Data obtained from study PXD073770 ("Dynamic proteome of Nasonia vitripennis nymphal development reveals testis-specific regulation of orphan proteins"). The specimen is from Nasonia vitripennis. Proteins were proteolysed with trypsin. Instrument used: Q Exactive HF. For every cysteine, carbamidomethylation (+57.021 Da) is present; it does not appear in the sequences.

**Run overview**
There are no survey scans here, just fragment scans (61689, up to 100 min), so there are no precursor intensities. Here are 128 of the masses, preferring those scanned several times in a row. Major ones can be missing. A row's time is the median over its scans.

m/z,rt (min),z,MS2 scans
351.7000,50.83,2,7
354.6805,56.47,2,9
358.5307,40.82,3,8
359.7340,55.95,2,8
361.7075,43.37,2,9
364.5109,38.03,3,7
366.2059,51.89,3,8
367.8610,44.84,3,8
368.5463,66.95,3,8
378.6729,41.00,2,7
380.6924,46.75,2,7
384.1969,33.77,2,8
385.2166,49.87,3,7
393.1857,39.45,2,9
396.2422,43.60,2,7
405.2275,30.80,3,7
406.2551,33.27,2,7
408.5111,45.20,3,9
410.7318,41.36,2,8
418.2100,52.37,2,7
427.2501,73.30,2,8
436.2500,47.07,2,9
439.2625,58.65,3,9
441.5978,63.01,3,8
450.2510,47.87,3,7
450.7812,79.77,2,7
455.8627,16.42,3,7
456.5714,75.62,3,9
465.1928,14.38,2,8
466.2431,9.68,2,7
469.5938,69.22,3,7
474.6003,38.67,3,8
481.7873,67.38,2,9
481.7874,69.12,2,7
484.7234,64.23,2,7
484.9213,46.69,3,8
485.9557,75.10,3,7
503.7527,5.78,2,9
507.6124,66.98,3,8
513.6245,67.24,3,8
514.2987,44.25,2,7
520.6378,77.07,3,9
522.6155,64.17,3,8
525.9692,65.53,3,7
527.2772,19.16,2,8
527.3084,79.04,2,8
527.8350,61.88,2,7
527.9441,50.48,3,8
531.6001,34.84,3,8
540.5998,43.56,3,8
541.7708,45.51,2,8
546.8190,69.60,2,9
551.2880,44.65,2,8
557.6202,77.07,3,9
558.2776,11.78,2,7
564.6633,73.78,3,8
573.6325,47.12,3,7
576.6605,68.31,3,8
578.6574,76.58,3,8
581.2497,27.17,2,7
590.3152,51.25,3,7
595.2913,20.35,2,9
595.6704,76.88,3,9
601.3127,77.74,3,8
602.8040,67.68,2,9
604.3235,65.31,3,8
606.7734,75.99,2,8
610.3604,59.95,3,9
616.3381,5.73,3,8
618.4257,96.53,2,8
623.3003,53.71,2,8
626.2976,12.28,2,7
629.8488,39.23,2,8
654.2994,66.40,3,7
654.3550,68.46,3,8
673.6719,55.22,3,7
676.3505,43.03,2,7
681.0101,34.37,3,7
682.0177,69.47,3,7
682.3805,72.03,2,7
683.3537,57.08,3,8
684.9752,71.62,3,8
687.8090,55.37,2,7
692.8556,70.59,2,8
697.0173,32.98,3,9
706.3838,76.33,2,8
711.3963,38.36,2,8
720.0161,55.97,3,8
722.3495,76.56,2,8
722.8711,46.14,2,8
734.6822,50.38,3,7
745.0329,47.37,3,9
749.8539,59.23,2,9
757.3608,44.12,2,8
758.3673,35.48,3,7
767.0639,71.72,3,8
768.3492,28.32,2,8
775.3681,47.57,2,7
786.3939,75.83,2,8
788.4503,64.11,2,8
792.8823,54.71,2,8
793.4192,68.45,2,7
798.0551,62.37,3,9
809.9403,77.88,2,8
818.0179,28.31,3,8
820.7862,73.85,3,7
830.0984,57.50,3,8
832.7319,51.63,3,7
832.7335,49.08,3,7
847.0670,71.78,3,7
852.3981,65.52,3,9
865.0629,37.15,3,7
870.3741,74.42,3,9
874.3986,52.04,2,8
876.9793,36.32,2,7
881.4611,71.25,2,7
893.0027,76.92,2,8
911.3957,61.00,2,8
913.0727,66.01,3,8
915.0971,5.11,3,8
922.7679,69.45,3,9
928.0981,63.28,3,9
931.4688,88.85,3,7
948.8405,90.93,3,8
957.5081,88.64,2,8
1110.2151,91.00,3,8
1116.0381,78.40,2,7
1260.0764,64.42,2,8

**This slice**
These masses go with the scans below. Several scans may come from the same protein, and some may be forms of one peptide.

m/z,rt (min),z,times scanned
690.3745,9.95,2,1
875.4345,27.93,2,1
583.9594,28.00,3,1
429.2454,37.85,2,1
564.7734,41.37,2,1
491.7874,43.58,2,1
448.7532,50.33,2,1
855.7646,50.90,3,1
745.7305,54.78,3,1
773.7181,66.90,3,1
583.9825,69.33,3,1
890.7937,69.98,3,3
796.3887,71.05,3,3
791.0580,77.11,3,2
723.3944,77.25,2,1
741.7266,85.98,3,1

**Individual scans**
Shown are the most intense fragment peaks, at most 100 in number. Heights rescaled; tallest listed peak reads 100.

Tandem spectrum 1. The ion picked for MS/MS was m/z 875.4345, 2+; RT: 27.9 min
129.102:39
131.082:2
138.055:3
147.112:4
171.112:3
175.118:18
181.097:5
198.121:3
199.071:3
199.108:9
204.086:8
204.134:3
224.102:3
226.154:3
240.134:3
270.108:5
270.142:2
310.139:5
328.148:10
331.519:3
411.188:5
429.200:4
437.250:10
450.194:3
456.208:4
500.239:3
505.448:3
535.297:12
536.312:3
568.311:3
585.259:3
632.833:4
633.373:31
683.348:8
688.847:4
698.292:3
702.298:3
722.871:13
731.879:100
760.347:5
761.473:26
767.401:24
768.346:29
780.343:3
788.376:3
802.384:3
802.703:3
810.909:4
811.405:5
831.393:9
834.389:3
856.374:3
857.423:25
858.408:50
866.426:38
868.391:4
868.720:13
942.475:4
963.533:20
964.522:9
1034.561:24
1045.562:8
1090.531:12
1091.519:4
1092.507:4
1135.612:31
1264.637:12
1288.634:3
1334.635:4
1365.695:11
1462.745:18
Peptide matches:
#1 ESAPTETASDKPVYVR	0.99
From: Ubiquitin fusion degradation protein 1 homolog (A0A7M7G7C0)
What each peak is:
171.112 internal PT-CO
175.118 y1
181.097 internal PT-H2O
199.071 b2-H2O
199.108 internal PT
226.154 internal KP
270.108 b3-H2O
270.142 internal APT
310.139 internal PTE-H2O
328.148 internal PTE
429.200 internal PTET
437.250 y3
536.312 y4
568.311 y10(2+)
632.833 y11(2+)
633.373 y5
683.348 y12(2+)
698.292 b7-H2O
722.871 y13-H2O(2+)
731.879 y13(2+)
761.473 y6
767.401 y14(2+)
788.376 b15(2+)
810.909 y15(2+)
811.405 y15(2+) 13C
856.374 b9-H2O
866.426 precursor-H2O(2+)
963.533 y8
1034.561 y9
1135.612 y10
1264.637 y11
1365.695 y12
1462.745 y13

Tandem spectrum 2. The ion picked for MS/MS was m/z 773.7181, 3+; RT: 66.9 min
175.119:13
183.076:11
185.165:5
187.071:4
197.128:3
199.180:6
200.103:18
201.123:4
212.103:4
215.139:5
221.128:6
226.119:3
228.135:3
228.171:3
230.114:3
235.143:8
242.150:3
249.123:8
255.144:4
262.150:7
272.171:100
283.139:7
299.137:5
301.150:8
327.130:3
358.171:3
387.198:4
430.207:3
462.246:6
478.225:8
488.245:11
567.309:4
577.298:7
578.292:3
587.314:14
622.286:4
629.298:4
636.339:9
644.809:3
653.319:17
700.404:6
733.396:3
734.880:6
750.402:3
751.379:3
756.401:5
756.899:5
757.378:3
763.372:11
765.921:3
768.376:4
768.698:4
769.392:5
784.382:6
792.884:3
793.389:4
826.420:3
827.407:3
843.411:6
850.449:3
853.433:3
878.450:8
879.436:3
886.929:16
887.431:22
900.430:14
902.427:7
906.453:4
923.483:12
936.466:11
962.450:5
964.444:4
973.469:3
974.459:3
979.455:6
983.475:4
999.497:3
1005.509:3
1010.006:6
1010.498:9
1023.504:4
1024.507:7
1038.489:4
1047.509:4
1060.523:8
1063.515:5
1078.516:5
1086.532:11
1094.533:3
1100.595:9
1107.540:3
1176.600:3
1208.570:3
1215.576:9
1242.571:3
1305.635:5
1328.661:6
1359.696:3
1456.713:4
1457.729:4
Peptide matches:
#1 AQTFVSTQQLESVHWVSESR	0.99
From: Lethal giant larvae homologue 2 domain-containing protein (A0A7M7H4I0)
What each peak is:
175.119 y1
183.076 b2-NH3
200.103 b2
262.150 y2
283.139 b3-H2O
301.150 b3
358.171 internal TQQ
430.207 b4-H2O
478.225 y4
577.298 y5
763.372 y6
784.382 y13-NH3(2+)
792.884 y13(2+)
793.389 y13(2+) 13C
843.411 y14(2+)
886.929 y15(2+)
887.431 y15(2+) 13C
900.430 y7
936.466 y16(2+)
973.469 b9-H2O
974.459 b9-NH3
999.497 y8
1010.006 y17(2+)
1060.523 y18(2+)
1086.532 y9
1215.576 y10
1328.661 y11
1456.713 y12
1457.729 y12 13C

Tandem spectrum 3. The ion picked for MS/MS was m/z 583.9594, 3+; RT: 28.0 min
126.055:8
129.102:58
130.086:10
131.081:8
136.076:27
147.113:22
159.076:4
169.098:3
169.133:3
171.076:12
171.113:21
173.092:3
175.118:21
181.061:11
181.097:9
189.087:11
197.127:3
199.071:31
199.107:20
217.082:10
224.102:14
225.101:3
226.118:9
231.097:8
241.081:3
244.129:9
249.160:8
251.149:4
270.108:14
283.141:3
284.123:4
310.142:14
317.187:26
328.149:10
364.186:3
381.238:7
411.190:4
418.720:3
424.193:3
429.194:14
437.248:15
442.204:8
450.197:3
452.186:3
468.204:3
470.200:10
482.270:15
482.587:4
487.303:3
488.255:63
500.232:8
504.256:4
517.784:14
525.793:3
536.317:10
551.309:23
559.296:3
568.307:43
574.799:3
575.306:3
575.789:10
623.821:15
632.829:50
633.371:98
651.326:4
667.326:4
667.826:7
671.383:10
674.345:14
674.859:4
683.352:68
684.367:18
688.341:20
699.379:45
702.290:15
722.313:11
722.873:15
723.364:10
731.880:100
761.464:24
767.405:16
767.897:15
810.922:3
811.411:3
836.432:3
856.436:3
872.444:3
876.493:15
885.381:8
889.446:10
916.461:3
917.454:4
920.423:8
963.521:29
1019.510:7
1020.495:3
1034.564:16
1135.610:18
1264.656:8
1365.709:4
Same neutral mass as scan 1, at another charge and at about the same time. Shared peaks include scan 1's y10(2+), y11, y11(2+), y12, y12(2+), y13(2+), y14(2+) and y15(2+).
Peptide matches:
#1 ESAPTETASDKPVYVR	0.99
From: Ubiquitin fusion degradation protein 1 homolog (A0A7M7G7C0)
What each peak is:
131.081 internal SA-CO
136.076 immonium Y
159.076 internal SA
169.098 internal AP
169.133 internal PV-CO
171.113 internal PT-CO
173.092 internal TA
175.118 y1
181.097 internal PT-H2O
189.087 a2
197.127 internal PV
199.071 b2-H2O
199.107 internal PT
217.082 b2
231.097 internal TE
244.129 internal DK
270.108 b3-H2O
310.142 internal PTE-H2O
317.187 y5(2+)
328.149 internal PTE
381.238 y6(2+)
429.194 internal PTET
437.248 y3
468.204 b5-H2O
482.270 y8(2+)
488.255 y13(3+)
500.232 internal PTETA
517.784 y9(2+)
536.317 y4
559.296 y10-H2O(2+)
568.307 y10(2+)
623.821 y11-H2O(2+)
632.829 y11(2+)
633.371 y5
674.345 y12-H2O(2+)
683.352 y12(2+)
722.873 y13-H2O(2+)
723.364 y13-NH3(2+)
731.880 y13(2+)
761.464 y6
767.405 y14(2+)
810.922 y15(2+)
876.493 y7
963.521 y8
1034.564 y9
1135.610 y10
1264.656 y11
1365.709 y12

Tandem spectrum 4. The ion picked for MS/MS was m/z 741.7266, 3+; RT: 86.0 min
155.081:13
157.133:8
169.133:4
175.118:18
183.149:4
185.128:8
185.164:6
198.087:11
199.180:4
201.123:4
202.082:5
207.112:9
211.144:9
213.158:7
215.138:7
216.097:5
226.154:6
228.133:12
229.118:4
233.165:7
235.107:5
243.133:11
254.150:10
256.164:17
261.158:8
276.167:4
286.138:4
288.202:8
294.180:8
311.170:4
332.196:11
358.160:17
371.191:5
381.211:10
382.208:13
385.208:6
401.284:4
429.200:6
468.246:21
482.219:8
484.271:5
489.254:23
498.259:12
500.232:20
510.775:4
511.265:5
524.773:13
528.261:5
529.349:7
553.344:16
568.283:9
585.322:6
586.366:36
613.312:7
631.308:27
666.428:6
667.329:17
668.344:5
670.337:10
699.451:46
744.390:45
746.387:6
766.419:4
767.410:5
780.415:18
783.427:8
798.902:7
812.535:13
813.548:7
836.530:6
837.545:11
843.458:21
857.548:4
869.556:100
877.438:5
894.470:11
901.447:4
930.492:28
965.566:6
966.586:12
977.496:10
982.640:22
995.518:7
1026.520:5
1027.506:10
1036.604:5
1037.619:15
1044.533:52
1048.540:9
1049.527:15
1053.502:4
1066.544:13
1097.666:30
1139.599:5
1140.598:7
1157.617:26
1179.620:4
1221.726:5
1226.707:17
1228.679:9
Peptide matches:
#1 GPVQGEVLNTAINSVLYSSFK	0.99
From: Carboxylic ester hydrolase (A0A7M7TEJ3)
What each peak is:
155.081 b2
226.154 a3
254.150 b3
286.138 internal GEV
294.180 y2
381.211 y3
382.208 b4
468.246 y4
631.308 y5
744.390 y6
780.415 b8
843.458 y7
877.438 b9-NH3
894.470 b9
930.492 y8
977.496 b10-H2O
995.518 b10
1026.520 y9-H2O
1027.506 y9-NH3
1044.533 y9
1048.540 b11-H2O
1049.527 b11-NH3
1066.544 b11
1139.599 y10-H2O
1140.598 y10-NH3
1157.617 y10
1179.620 b12
Probable co-eluting peptide: AALEDIGIIGQLIR, charge 2, m/z 741.44; its peaks: y1 175.118, b3 256.164, y2 288.202, b4 385.208, y3 401.284, b5 500.232, y5 586.366, b7 670.337, y6 699.451, b8 783.427, y7 812.535, y8 869.556, y9 982.640, y10 1097.666, y11 1226.707

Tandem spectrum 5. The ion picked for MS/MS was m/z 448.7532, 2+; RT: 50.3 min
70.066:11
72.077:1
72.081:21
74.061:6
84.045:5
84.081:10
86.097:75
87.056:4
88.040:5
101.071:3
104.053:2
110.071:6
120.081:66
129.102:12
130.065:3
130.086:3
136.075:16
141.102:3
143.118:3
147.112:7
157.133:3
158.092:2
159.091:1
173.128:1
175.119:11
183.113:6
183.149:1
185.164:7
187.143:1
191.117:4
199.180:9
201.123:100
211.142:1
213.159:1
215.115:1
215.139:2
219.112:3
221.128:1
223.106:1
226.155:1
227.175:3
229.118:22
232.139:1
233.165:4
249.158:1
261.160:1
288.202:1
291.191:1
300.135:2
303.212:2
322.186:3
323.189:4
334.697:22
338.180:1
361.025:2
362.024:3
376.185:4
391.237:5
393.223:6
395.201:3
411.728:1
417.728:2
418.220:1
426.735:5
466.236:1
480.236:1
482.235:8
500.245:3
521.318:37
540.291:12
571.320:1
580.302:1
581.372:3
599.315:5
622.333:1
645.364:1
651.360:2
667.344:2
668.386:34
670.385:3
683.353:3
Peptide matches:
#1 DLFAFRK	0.90
From: Lethal giant larvae homologue 2 domain-containing protein (A0A7M7H4I0)
What each peak is:
84.081 immonium K-NH3
86.097 immonium L/I
88.040 a1
120.081 immonium F
129.102 y1-H2O
130.086 y1-NH3
147.112 y1
191.117 internal FA-CO
201.123 a2
219.112 internal FA
229.118 b2
261.160 y4(2+)
303.212 y2
334.697 y5(2+)
376.185 b3
391.237 y6(2+)
521.318 y4
651.360 y5-NH3
668.386 y5

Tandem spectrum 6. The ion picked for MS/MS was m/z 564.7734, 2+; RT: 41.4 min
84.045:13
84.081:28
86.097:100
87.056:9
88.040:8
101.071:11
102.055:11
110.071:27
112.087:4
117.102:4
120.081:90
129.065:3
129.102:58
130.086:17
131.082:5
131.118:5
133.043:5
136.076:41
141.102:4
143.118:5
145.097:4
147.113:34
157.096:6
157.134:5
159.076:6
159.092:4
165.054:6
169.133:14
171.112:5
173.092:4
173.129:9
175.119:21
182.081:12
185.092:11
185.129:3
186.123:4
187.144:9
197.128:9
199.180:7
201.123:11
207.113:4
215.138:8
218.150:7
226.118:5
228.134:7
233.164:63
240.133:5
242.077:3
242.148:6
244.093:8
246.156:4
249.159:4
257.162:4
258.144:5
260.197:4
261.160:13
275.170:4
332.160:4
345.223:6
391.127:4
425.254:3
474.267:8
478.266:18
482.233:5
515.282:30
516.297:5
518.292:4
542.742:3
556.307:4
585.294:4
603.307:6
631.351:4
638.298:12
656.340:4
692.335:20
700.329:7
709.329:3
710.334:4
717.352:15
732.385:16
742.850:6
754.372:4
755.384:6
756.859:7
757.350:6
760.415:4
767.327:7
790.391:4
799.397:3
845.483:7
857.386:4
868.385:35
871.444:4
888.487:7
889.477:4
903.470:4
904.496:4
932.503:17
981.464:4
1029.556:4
Peptide matches:
#1 FLTECPYAK	0.99
From: Carboxylic ester hydrolase (A0A7M7TEJ3)
What each peak is:
84.045 immonium E-H2O
84.081 immonium K-NH3
86.097 immonium L/I
102.055 immonium E
120.081 immonium F
129.102 y1-H2O
130.086 y1-NH3
133.043 immonium C(cam)
136.076 immonium Y
147.113 y1
187.144 internal LT-CO
197.128 internal LT-H2O
201.123 y2-NH3
215.138 internal LT
218.150 y2
233.164 a2
261.160 b2
332.160 internal PYA
391.127 internal TEC
478.266 y4
482.233 y8-H2O(2+)
638.298 y5
868.385 y7
981.464 y8

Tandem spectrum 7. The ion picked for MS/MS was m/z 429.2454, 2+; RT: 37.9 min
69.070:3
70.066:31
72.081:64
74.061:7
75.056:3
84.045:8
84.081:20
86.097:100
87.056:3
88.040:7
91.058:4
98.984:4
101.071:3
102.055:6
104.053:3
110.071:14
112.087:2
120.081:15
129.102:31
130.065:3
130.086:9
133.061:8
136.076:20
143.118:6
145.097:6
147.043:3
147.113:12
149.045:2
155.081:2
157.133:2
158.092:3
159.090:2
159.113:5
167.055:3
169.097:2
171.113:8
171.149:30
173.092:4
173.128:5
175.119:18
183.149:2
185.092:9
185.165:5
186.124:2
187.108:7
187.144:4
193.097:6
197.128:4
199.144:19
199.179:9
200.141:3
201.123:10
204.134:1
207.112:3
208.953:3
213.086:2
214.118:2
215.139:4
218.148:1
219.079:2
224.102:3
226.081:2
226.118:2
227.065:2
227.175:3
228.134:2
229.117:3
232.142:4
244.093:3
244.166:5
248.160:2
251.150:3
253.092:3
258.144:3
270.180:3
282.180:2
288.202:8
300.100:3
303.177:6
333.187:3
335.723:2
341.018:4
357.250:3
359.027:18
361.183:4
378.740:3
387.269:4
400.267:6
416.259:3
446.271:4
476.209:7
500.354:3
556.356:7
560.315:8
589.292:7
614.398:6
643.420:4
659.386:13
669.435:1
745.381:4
Peptide matches:
#1 DQNLVLR	0.99
From: Carboxylic ester hydrolase (A0A7M7TEJ3)
What each peak is:
72.081 immonium V
84.045 immonium Q-NH3
86.097 immonium L/I
87.056 immonium N
88.040 a1
101.071 immonium Q
112.087 immonium R-NH3
158.092 y1-NH3
175.119 y1
226.081 b2-H2O
227.065 b2-NH3
244.093 b2
288.202 y2
387.269 y3
500.354 y4
614.398 y5
Probable co-eluting peptide: VVVNLTGR, charge 2, m/z 429.26; its peaks: b2 199.144, y2 232.142, y3 333.187, y4 446.271, y5 560.315, y6 659.386

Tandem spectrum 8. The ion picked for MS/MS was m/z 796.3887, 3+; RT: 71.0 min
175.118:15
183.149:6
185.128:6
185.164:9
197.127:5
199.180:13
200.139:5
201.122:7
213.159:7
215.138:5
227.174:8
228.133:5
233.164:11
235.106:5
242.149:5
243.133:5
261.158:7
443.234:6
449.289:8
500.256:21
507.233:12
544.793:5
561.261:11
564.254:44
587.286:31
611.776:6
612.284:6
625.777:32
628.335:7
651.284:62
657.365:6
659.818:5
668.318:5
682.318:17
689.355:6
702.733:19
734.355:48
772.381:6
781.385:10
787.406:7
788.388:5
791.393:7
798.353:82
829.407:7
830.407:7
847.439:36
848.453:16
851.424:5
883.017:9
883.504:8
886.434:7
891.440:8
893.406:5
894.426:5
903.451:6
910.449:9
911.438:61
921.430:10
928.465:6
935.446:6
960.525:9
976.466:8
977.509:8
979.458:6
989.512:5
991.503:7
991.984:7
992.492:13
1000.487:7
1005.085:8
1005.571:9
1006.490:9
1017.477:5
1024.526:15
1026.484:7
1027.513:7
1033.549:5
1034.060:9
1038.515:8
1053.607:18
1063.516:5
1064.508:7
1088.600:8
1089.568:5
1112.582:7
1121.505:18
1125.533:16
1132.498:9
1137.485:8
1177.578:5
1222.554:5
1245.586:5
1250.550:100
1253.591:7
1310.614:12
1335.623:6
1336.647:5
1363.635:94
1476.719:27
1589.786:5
Peptide matches:
#1 IVVHPTEDDDELILFSGGM(ox)QR	0.99
From: Lethal giant larvae homologue 2 domain-containing protein (A0A7M7H4I0)
What each peak is:
175.118 y1
185.164 a2
199.180 internal LI-CO
213.159 b2
215.138 internal EL-CO
227.174 internal LI
233.164 internal LF-CO
235.106 internal FS
243.133 internal EL
261.158 internal LF
443.234 y4-CH4SO
449.289 b4
500.256 y5-CH4SO
507.233 y4
561.261 b10(2+)
564.254 y5
587.286 y6-CH4SO
625.777 b11(2+)
651.284 y6
682.318 b12(2+)
734.355 y7-CH4SO
798.353 y7
847.439 y8-CH4SO
903.451 b16-H2O(2+)
911.438 y8
960.525 y9-CH4SO
1006.490 b9
1024.526 y9
1121.505 b10
1222.554 a11
1250.550 b11
1363.635 b12
1476.719 b13
1589.786 b14

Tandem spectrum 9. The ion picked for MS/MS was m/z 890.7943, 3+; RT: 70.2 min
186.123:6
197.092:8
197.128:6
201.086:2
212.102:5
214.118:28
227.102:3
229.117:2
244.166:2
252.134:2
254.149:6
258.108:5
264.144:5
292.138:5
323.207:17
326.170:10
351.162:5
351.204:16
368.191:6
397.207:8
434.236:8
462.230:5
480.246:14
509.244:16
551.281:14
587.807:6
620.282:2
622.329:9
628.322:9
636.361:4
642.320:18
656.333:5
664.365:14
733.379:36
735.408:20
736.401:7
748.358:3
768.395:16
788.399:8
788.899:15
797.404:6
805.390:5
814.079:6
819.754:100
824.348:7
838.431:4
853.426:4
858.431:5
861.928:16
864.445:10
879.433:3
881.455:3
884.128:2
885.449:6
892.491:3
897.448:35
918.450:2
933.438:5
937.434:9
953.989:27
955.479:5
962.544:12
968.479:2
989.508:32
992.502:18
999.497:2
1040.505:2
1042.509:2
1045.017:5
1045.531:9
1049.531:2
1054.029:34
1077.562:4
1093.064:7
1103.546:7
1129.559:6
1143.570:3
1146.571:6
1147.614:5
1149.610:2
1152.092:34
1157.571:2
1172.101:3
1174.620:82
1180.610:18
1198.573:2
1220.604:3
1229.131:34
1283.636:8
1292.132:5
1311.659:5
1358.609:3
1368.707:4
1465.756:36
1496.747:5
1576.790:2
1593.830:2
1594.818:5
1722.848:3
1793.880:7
Peptide matches:
#1 VNPGPVEAIAEQPGHPDNILIGYNR	0.99
From: Lethal giant larvae homologue 2 domain-containing protein (A0A7M7H4I0)
What each peak is:
186.123 a2
197.092 b2-NH3
197.128 internal PV
201.086 internal EA
212.102 internal NP
214.118 b2
229.117 internal VE
252.134 internal PGP
254.149 internal GPV
258.108 internal EQ
292.138 internal PGH
326.170 internal PVE
351.162 b4-NH3
351.204 internal PGPV
368.191 b4
397.207 internal PVEA
480.246 internal PGPVE
509.244 y4
551.281 internal PGPVEA
587.807 y10(2+)
622.329 y5
656.333 y11(2+)
733.379 y13(2+)
735.408 y6
788.399 b16-H2O(2+)
788.899 b16-NH3(2+)
797.404 b16(2+)
819.754 y23(3+)
853.426 y15-NH3(2+)
861.928 y15(2+)
897.448 y16(2+)
953.989 y17(2+)
962.544 y8
968.479 b19(2+)
989.508 y18(2+)
1045.017 y19-H2O(2+)
1045.531 y19-NH3(2+)
1054.029 y19(2+)
1077.562 b11
1143.570 y21-NH3(2+)
1152.092 y21(2+)
1172.101 y22-NH3(2+)
1174.620 y10
1180.610 y22(2+)
1220.604 y23-NH3(2+)
1229.131 y23(2+)
1311.659 y11
1368.707 y12
1465.756 y13
1496.747 b15
1576.790 b16-NH3
1722.848 y15
1793.880 y16

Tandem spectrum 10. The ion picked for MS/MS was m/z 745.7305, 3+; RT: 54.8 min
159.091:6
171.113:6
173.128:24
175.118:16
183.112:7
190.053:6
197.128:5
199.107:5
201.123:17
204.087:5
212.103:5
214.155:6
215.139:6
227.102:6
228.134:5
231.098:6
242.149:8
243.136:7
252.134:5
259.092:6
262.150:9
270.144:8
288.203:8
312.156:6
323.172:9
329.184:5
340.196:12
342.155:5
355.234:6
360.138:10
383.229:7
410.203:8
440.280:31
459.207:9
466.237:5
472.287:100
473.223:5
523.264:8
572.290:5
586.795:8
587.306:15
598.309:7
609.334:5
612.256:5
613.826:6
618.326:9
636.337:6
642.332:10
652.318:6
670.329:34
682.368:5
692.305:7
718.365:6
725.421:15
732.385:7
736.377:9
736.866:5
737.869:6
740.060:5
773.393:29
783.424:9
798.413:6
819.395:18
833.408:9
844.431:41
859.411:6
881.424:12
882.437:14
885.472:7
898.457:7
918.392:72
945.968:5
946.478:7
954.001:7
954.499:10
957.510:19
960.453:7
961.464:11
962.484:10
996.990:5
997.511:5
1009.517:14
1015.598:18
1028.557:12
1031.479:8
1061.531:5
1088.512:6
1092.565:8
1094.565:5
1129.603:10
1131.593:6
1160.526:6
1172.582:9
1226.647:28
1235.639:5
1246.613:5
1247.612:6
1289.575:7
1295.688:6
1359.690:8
Peptide matches:
#1 TVQHGFPNKPTAIAWDPSLR	0.99
From: Lethal giant larvae homologue 2 domain-containing protein (A0A7M7H4I0)
What each peak is:
159.091 immonium W
171.113 internal PT-CO
173.128 a2
175.118 y1
183.112 b2-H2O
199.107 internal PT
201.123 b2
212.103 internal PN
228.134 y4-NH3(2+)
252.134 internal PTA-H2O
270.144 internal PTA
288.203 y2
312.156 b3-NH3
329.184 b3
340.196 internal PNK
342.155 internal HGF
383.229 internal PTAI
466.237 b4
472.287 y4
523.264 b5
587.306 y5
609.334 internal PNKPTA
613.826 y11(2+)
636.337 y17(3+)
642.332 a6
652.318 b6-H2O
670.329 b6
740.060 precursor-NH3(3+)
773.393 y6
783.424 y14(2+)
844.431 y7
881.424 b8
882.437 b16(2+)
885.472 y16(2+)
954.001 y17(2+)
954.499 y17(2+) 13C
957.510 y8
1009.517 b9
1028.557 y9
1129.603 y10
1226.647 y11

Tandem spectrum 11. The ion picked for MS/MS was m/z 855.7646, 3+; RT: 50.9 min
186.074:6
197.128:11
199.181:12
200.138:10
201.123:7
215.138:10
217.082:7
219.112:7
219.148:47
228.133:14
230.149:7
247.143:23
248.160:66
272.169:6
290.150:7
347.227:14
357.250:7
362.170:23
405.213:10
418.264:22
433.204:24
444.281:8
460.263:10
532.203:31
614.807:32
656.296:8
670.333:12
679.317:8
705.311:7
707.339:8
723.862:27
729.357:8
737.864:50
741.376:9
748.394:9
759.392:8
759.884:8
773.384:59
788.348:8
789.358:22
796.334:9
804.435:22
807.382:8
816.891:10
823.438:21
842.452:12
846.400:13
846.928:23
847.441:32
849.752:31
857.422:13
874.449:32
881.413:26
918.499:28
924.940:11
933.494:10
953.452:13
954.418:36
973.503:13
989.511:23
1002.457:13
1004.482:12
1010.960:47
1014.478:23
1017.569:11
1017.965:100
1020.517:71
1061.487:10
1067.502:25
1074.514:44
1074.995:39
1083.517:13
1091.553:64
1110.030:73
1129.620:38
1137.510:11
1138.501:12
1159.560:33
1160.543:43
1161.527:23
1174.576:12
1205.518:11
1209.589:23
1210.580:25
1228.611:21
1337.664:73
Peptide matches:
#1 VFGRPGVEFYGQHASESGEIAVTK	0.99
From: Lethal giant larvae homologue 2 domain-containing protein (A0A7M7H4I0)
What each peak is:
201.123 y4-NH3(2+)
217.082 internal SE
219.148 a2
230.149 y2-H2O
247.143 b2
248.160 y2
347.227 y3
418.264 y4
433.204 internal GVEF
460.263 b4
614.807 y12(2+)
670.333 y13-NH3(2+)
707.339 y14(2+)
729.357 b13-NH3(2+)
737.864 b13(2+)
773.384 b14(2+)
804.435 y8
816.891 b15(2+)
842.452 b8
849.752 precursor-H2O(3+)
881.413 b16(2+)
924.940 b17(2+)
933.494 y9
953.452 b18(2+)
989.511 b9
1017.965 b19(2+)
1020.517 y10
1074.514 b20(2+)
1091.553 y11
1110.030 b21(2+)
1159.560 b22(2+)
1209.589 b11
1228.611 y12
1337.664 b12

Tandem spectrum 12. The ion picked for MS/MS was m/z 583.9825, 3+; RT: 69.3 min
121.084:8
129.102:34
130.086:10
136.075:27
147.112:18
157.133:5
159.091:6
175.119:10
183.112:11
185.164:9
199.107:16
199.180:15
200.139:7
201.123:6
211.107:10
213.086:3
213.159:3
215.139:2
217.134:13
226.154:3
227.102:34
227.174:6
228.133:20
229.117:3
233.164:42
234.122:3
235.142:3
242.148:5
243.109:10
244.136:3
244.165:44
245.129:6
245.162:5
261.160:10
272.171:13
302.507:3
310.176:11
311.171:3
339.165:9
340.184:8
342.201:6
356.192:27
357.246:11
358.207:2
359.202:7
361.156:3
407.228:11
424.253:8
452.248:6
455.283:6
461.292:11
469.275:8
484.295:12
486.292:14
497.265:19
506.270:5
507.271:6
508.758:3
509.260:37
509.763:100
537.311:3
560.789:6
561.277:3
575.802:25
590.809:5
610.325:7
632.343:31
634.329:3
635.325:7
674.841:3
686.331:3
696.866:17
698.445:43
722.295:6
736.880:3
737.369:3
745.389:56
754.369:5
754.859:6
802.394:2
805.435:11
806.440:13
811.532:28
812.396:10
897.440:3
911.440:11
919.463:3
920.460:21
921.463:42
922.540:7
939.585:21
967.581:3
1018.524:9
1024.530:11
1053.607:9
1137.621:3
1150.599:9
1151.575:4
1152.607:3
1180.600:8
Peptide matches:
#1 LFPEIPRPFNTQYK	0.99
From: Ubiquitin fusion degradation protein 1 homolog (A0A7M7G7C0)
What each peak is:
129.102 y1-H2O
130.086 y1-NH3
136.075 immonium Y
147.112 y1
211.107 y3-NH3(2+)
233.164 a2
261.160 b2
310.176 y2
340.184 internal PEI
497.265 y12(3+)
575.802 y9(2+)
632.343 y10(2+)
696.866 y11(2+)
736.880 y12-NH3(2+)
745.389 y12(2+)
897.440 y7
1150.599 y9
Probable co-eluting peptide: LNQLLVELPK, charge 2, m/z 583.86; its peaks: b2 228.133, y2 244.165, b3 356.192, y3 357.246, b4 469.275, y4 486.292, y6 698.445, y7 811.532, y8 939.585

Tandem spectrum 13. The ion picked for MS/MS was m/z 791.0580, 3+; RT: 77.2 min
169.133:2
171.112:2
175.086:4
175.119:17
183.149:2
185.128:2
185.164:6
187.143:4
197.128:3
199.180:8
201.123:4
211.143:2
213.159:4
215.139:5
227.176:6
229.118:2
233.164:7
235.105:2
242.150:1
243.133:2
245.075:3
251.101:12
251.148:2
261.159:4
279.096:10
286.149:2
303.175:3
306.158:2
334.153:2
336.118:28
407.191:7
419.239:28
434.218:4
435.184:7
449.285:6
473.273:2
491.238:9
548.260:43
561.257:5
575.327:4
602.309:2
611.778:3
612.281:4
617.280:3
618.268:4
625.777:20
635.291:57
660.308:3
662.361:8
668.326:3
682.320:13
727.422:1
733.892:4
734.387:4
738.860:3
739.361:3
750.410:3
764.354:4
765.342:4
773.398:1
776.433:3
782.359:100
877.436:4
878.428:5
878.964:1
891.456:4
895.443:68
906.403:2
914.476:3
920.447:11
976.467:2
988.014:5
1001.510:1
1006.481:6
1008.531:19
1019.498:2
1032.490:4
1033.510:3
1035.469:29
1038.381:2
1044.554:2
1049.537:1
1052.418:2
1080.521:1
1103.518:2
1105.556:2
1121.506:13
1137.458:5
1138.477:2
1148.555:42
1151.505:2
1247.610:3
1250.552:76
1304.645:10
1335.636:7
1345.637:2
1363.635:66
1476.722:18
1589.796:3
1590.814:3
Relative to scan 8, this peptide measures about 15.99 Da lighter. Shared peaks include scan 8's b10(2+), b11, b11(2+), b12, b12(2+), b13, b14 and y1. Shifted by that mass: that scan's y4 to 491.238, y5 to 548.260, y6 to 635.291, y7 to 782.359, y8 to 895.443.
Peptide matches:
#1 IVVHPTEDDDELILFSGGMQR	0.99
From: Lethal giant larvae homologue 2 domain-containing protein (A0A7M7H4I0)
What each peak is:
175.119 y1
185.164 a2
199.180 internal LI-CO
213.159 b2
215.139 internal EL-CO
227.176 internal LI
233.164 internal LF-CO
235.105 internal FS
243.133 internal EL
245.075 internal ED
261.159 internal LF
286.149 y2-NH3
303.175 y2
434.218 y3
449.285 b4
491.238 y4
548.260 y5
561.257 b10(2+)
617.280 y6-H2O
618.268 y6-NH3
625.777 b11(2+)
635.291 y6
682.320 b12(2+)
738.860 b13(2+)
739.361 b13(2+) 13C
764.354 y7-H2O
776.433 b7
782.359 y7
877.436 y8-H2O
891.456 b8
895.443 y8
1006.481 b9
1008.531 y9
1121.506 b10
1250.552 b11
1335.636 a12
1363.635 b12
1476.722 b13
1589.796 b14

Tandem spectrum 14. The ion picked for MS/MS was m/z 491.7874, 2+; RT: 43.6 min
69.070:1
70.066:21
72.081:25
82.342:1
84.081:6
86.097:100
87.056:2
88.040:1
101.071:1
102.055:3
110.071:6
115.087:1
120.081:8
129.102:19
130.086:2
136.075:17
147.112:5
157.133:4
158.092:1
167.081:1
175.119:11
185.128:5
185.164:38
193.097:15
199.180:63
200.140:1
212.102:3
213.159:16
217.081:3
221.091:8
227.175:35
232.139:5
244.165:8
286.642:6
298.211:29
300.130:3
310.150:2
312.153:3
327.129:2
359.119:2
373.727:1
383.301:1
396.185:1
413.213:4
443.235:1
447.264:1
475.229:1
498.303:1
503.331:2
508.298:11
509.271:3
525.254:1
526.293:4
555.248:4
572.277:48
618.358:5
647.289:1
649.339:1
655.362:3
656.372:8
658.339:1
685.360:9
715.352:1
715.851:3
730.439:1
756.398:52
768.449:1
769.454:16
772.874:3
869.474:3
Peptide matches:
#1 IIALPNEGR	0.99
From: Lethal giant larvae homologue 2 domain-containing protein (A0A7M7H4I0)
What each peak is:
70.066 immonium P
86.097 immonium L/I
87.056 immonium N
102.055 immonium E
157.133 internal IA-CO
158.092 y1-NH3
175.119 y1
185.128 internal IA
199.180 a2
212.102 internal PN
227.175 b2
232.139 y2
286.642 y5(2+)
298.211 b3
475.229 y4
555.248 y5-NH3
572.277 y5
685.360 y6
756.398 y7
869.474 y8

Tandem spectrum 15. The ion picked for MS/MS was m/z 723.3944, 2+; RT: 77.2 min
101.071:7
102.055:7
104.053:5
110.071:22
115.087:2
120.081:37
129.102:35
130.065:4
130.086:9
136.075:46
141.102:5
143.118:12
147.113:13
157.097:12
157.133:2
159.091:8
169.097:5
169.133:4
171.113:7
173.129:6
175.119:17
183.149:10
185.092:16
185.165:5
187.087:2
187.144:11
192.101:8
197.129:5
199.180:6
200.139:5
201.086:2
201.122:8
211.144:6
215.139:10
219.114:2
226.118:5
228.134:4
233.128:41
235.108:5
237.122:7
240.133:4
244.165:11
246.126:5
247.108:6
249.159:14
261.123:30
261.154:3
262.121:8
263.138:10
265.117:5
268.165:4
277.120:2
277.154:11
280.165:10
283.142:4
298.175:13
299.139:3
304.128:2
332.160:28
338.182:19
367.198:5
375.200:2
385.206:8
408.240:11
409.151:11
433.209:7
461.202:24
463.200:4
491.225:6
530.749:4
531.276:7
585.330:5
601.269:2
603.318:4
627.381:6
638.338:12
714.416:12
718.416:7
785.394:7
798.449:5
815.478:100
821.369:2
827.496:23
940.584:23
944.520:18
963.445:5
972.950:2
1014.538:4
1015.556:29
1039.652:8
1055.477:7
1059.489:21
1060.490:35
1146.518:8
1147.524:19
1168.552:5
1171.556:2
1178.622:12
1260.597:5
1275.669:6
Peptide matches:
#1 GIPYAEPPLGYLR	0.98
From: Carboxylic ester hydrolase (A0A7M7TEJ3)
What each peak is:
102.055 immonium E
136.075 immonium Y
143.118 a2
171.113 b2
175.119 y1
268.165 b3
332.160 internal PYA
408.240 y7(2+)
461.202 internal PYAE
638.338 y11(2+)
718.416 y6
798.449 y7-NH3
815.478 y7
944.520 y8
1015.556 y9
1178.622 y10
1275.669 y11
Probable co-eluting peptide: SPLSPFSFQDYR, charge 2, m/z 722.35; its peaks: b2 185.092, b3 298.175, y2 338.182, b4 385.206, y8 1059.489, y9 1146.518

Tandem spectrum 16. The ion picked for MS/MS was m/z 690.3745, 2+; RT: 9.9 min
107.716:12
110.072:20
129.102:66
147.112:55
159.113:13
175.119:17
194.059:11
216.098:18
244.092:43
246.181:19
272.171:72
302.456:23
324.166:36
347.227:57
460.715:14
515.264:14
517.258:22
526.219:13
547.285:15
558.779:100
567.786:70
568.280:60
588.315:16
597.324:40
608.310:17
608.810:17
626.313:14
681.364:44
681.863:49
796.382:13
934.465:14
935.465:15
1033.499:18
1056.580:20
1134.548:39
Peptide matches:
#1 SVHSDRHTITVK	0.99
From: Lethal giant larvae homologue 2 domain-containing protein (A0A7M7H4I0)
What each peak is:
110.072 immonium H
129.102 y1-H2O
147.112 y1
159.113 a2
246.181 y2
324.166 b3
347.227 y3
460.715 b8(2+)
517.258 b9(2+)
526.219 b5
558.779 b10-H2O(2+)
567.786 b10(2+)
588.315 y10-H2O(2+)
597.324 y10(2+)
608.310 b11-H2O(2+)
608.810 b11-NH3(2+)
681.364 precursor-H2O(2+)
681.863 precursor-NH3(2+)
1033.499 b9
1056.580 y9
1134.548 b10

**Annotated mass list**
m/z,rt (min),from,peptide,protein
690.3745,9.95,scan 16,SVHSDRHTITVK,Lethal giant larvae homologue 2 domain-containing protein (A0A7M7H4I0)
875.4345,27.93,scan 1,ESAPTETASDKPVYVR,Ubiquitin fusion degradation protein 1 homolog (A0A7M7G7C0)
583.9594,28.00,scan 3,ESAPTETASDKPVYVR,Ubiquitin fusion degradation protein 1 homolog (A0A7M7G7C0)
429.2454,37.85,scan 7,DQNLVLR,Carboxylic ester hydrolase (A0A7M7TEJ3)
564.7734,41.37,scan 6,FLTECPYAK,Carboxylic ester hydrolase (A0A7M7TEJ3)
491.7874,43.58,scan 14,IIALPNEGR,Lethal giant larvae homologue 2 domain-containing protein (A0A7M7H4I0)
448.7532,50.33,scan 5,DLFAFRK,Lethal giant larvae homologue 2 domain-containing protein (A0A7M7H4I0)
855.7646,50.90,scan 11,VFGRPGVEFYGQHASESGEIAVTK,Lethal giant larvae homologue 2 domain-containing protein (A0A7M7H4I0)
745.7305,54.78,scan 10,TVQHGFPNKPTAIAWDPSLR,Lethal giant larvae homologue 2 domain-containing protein (A0A7M7H4I0)
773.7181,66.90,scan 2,AQTFVSTQQLESVHWVSESR,Lethal giant larvae homologue 2 domain-containing protein (A0A7M7H4I0)
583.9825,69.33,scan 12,LFPEIPRPFNTQYK,Ubiquitin fusion degradation protein 1 homolog (A0A7M7G7C0)
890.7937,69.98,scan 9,VNPGPVEAIAEQPGHPDNILIGYNR,Lethal giant larvae homologue 2 domain-containing protein (A0A7M7H4I0)
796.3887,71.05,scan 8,IVVHPTEDDDELILFSGGM(ox)QR,Lethal giant larvae homologue 2 domain-containing protein (A0A7M7H4I0)
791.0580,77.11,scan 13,IVVHPTEDDDELILFSGGMQR,Lethal giant larvae homologue 2 domain-containing protein (A0A7M7H4I0)
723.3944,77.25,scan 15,GIPYAEPPLGYLR,Carboxylic ester hydrolase (A0A7M7TEJ3)
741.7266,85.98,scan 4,GPVQGEVLNTAINSVLYSSFK,Carboxylic ester hydrolase (A0A7M7TEJ3)

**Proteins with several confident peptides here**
- Scans 1, 3 and 12: 2 peptides of Ubiquitin fusion degradation protein 1 homolog (A0A7M7G7C0). These scans cover residues 4-17 and 232-247 of its 294 residues.
- Scans 2, 5, 8, 9, 10, 11, 13, 14 and 16: 8 peptides of Lethal giant larvae homologue 2 domain-containing protein (A0A7M7H4I0). These scans cover residues 22-48, 61-93, 179-203, 226-245 and 283-315 of its 1212 residues.
- Scans 4, 6, 7 and 15: 4 peptides of Carboxylic ester hydrolase (A0A7M7TEJ3). These scans cover residues 33-66, 187-193 and 319-327 of its 563 residues.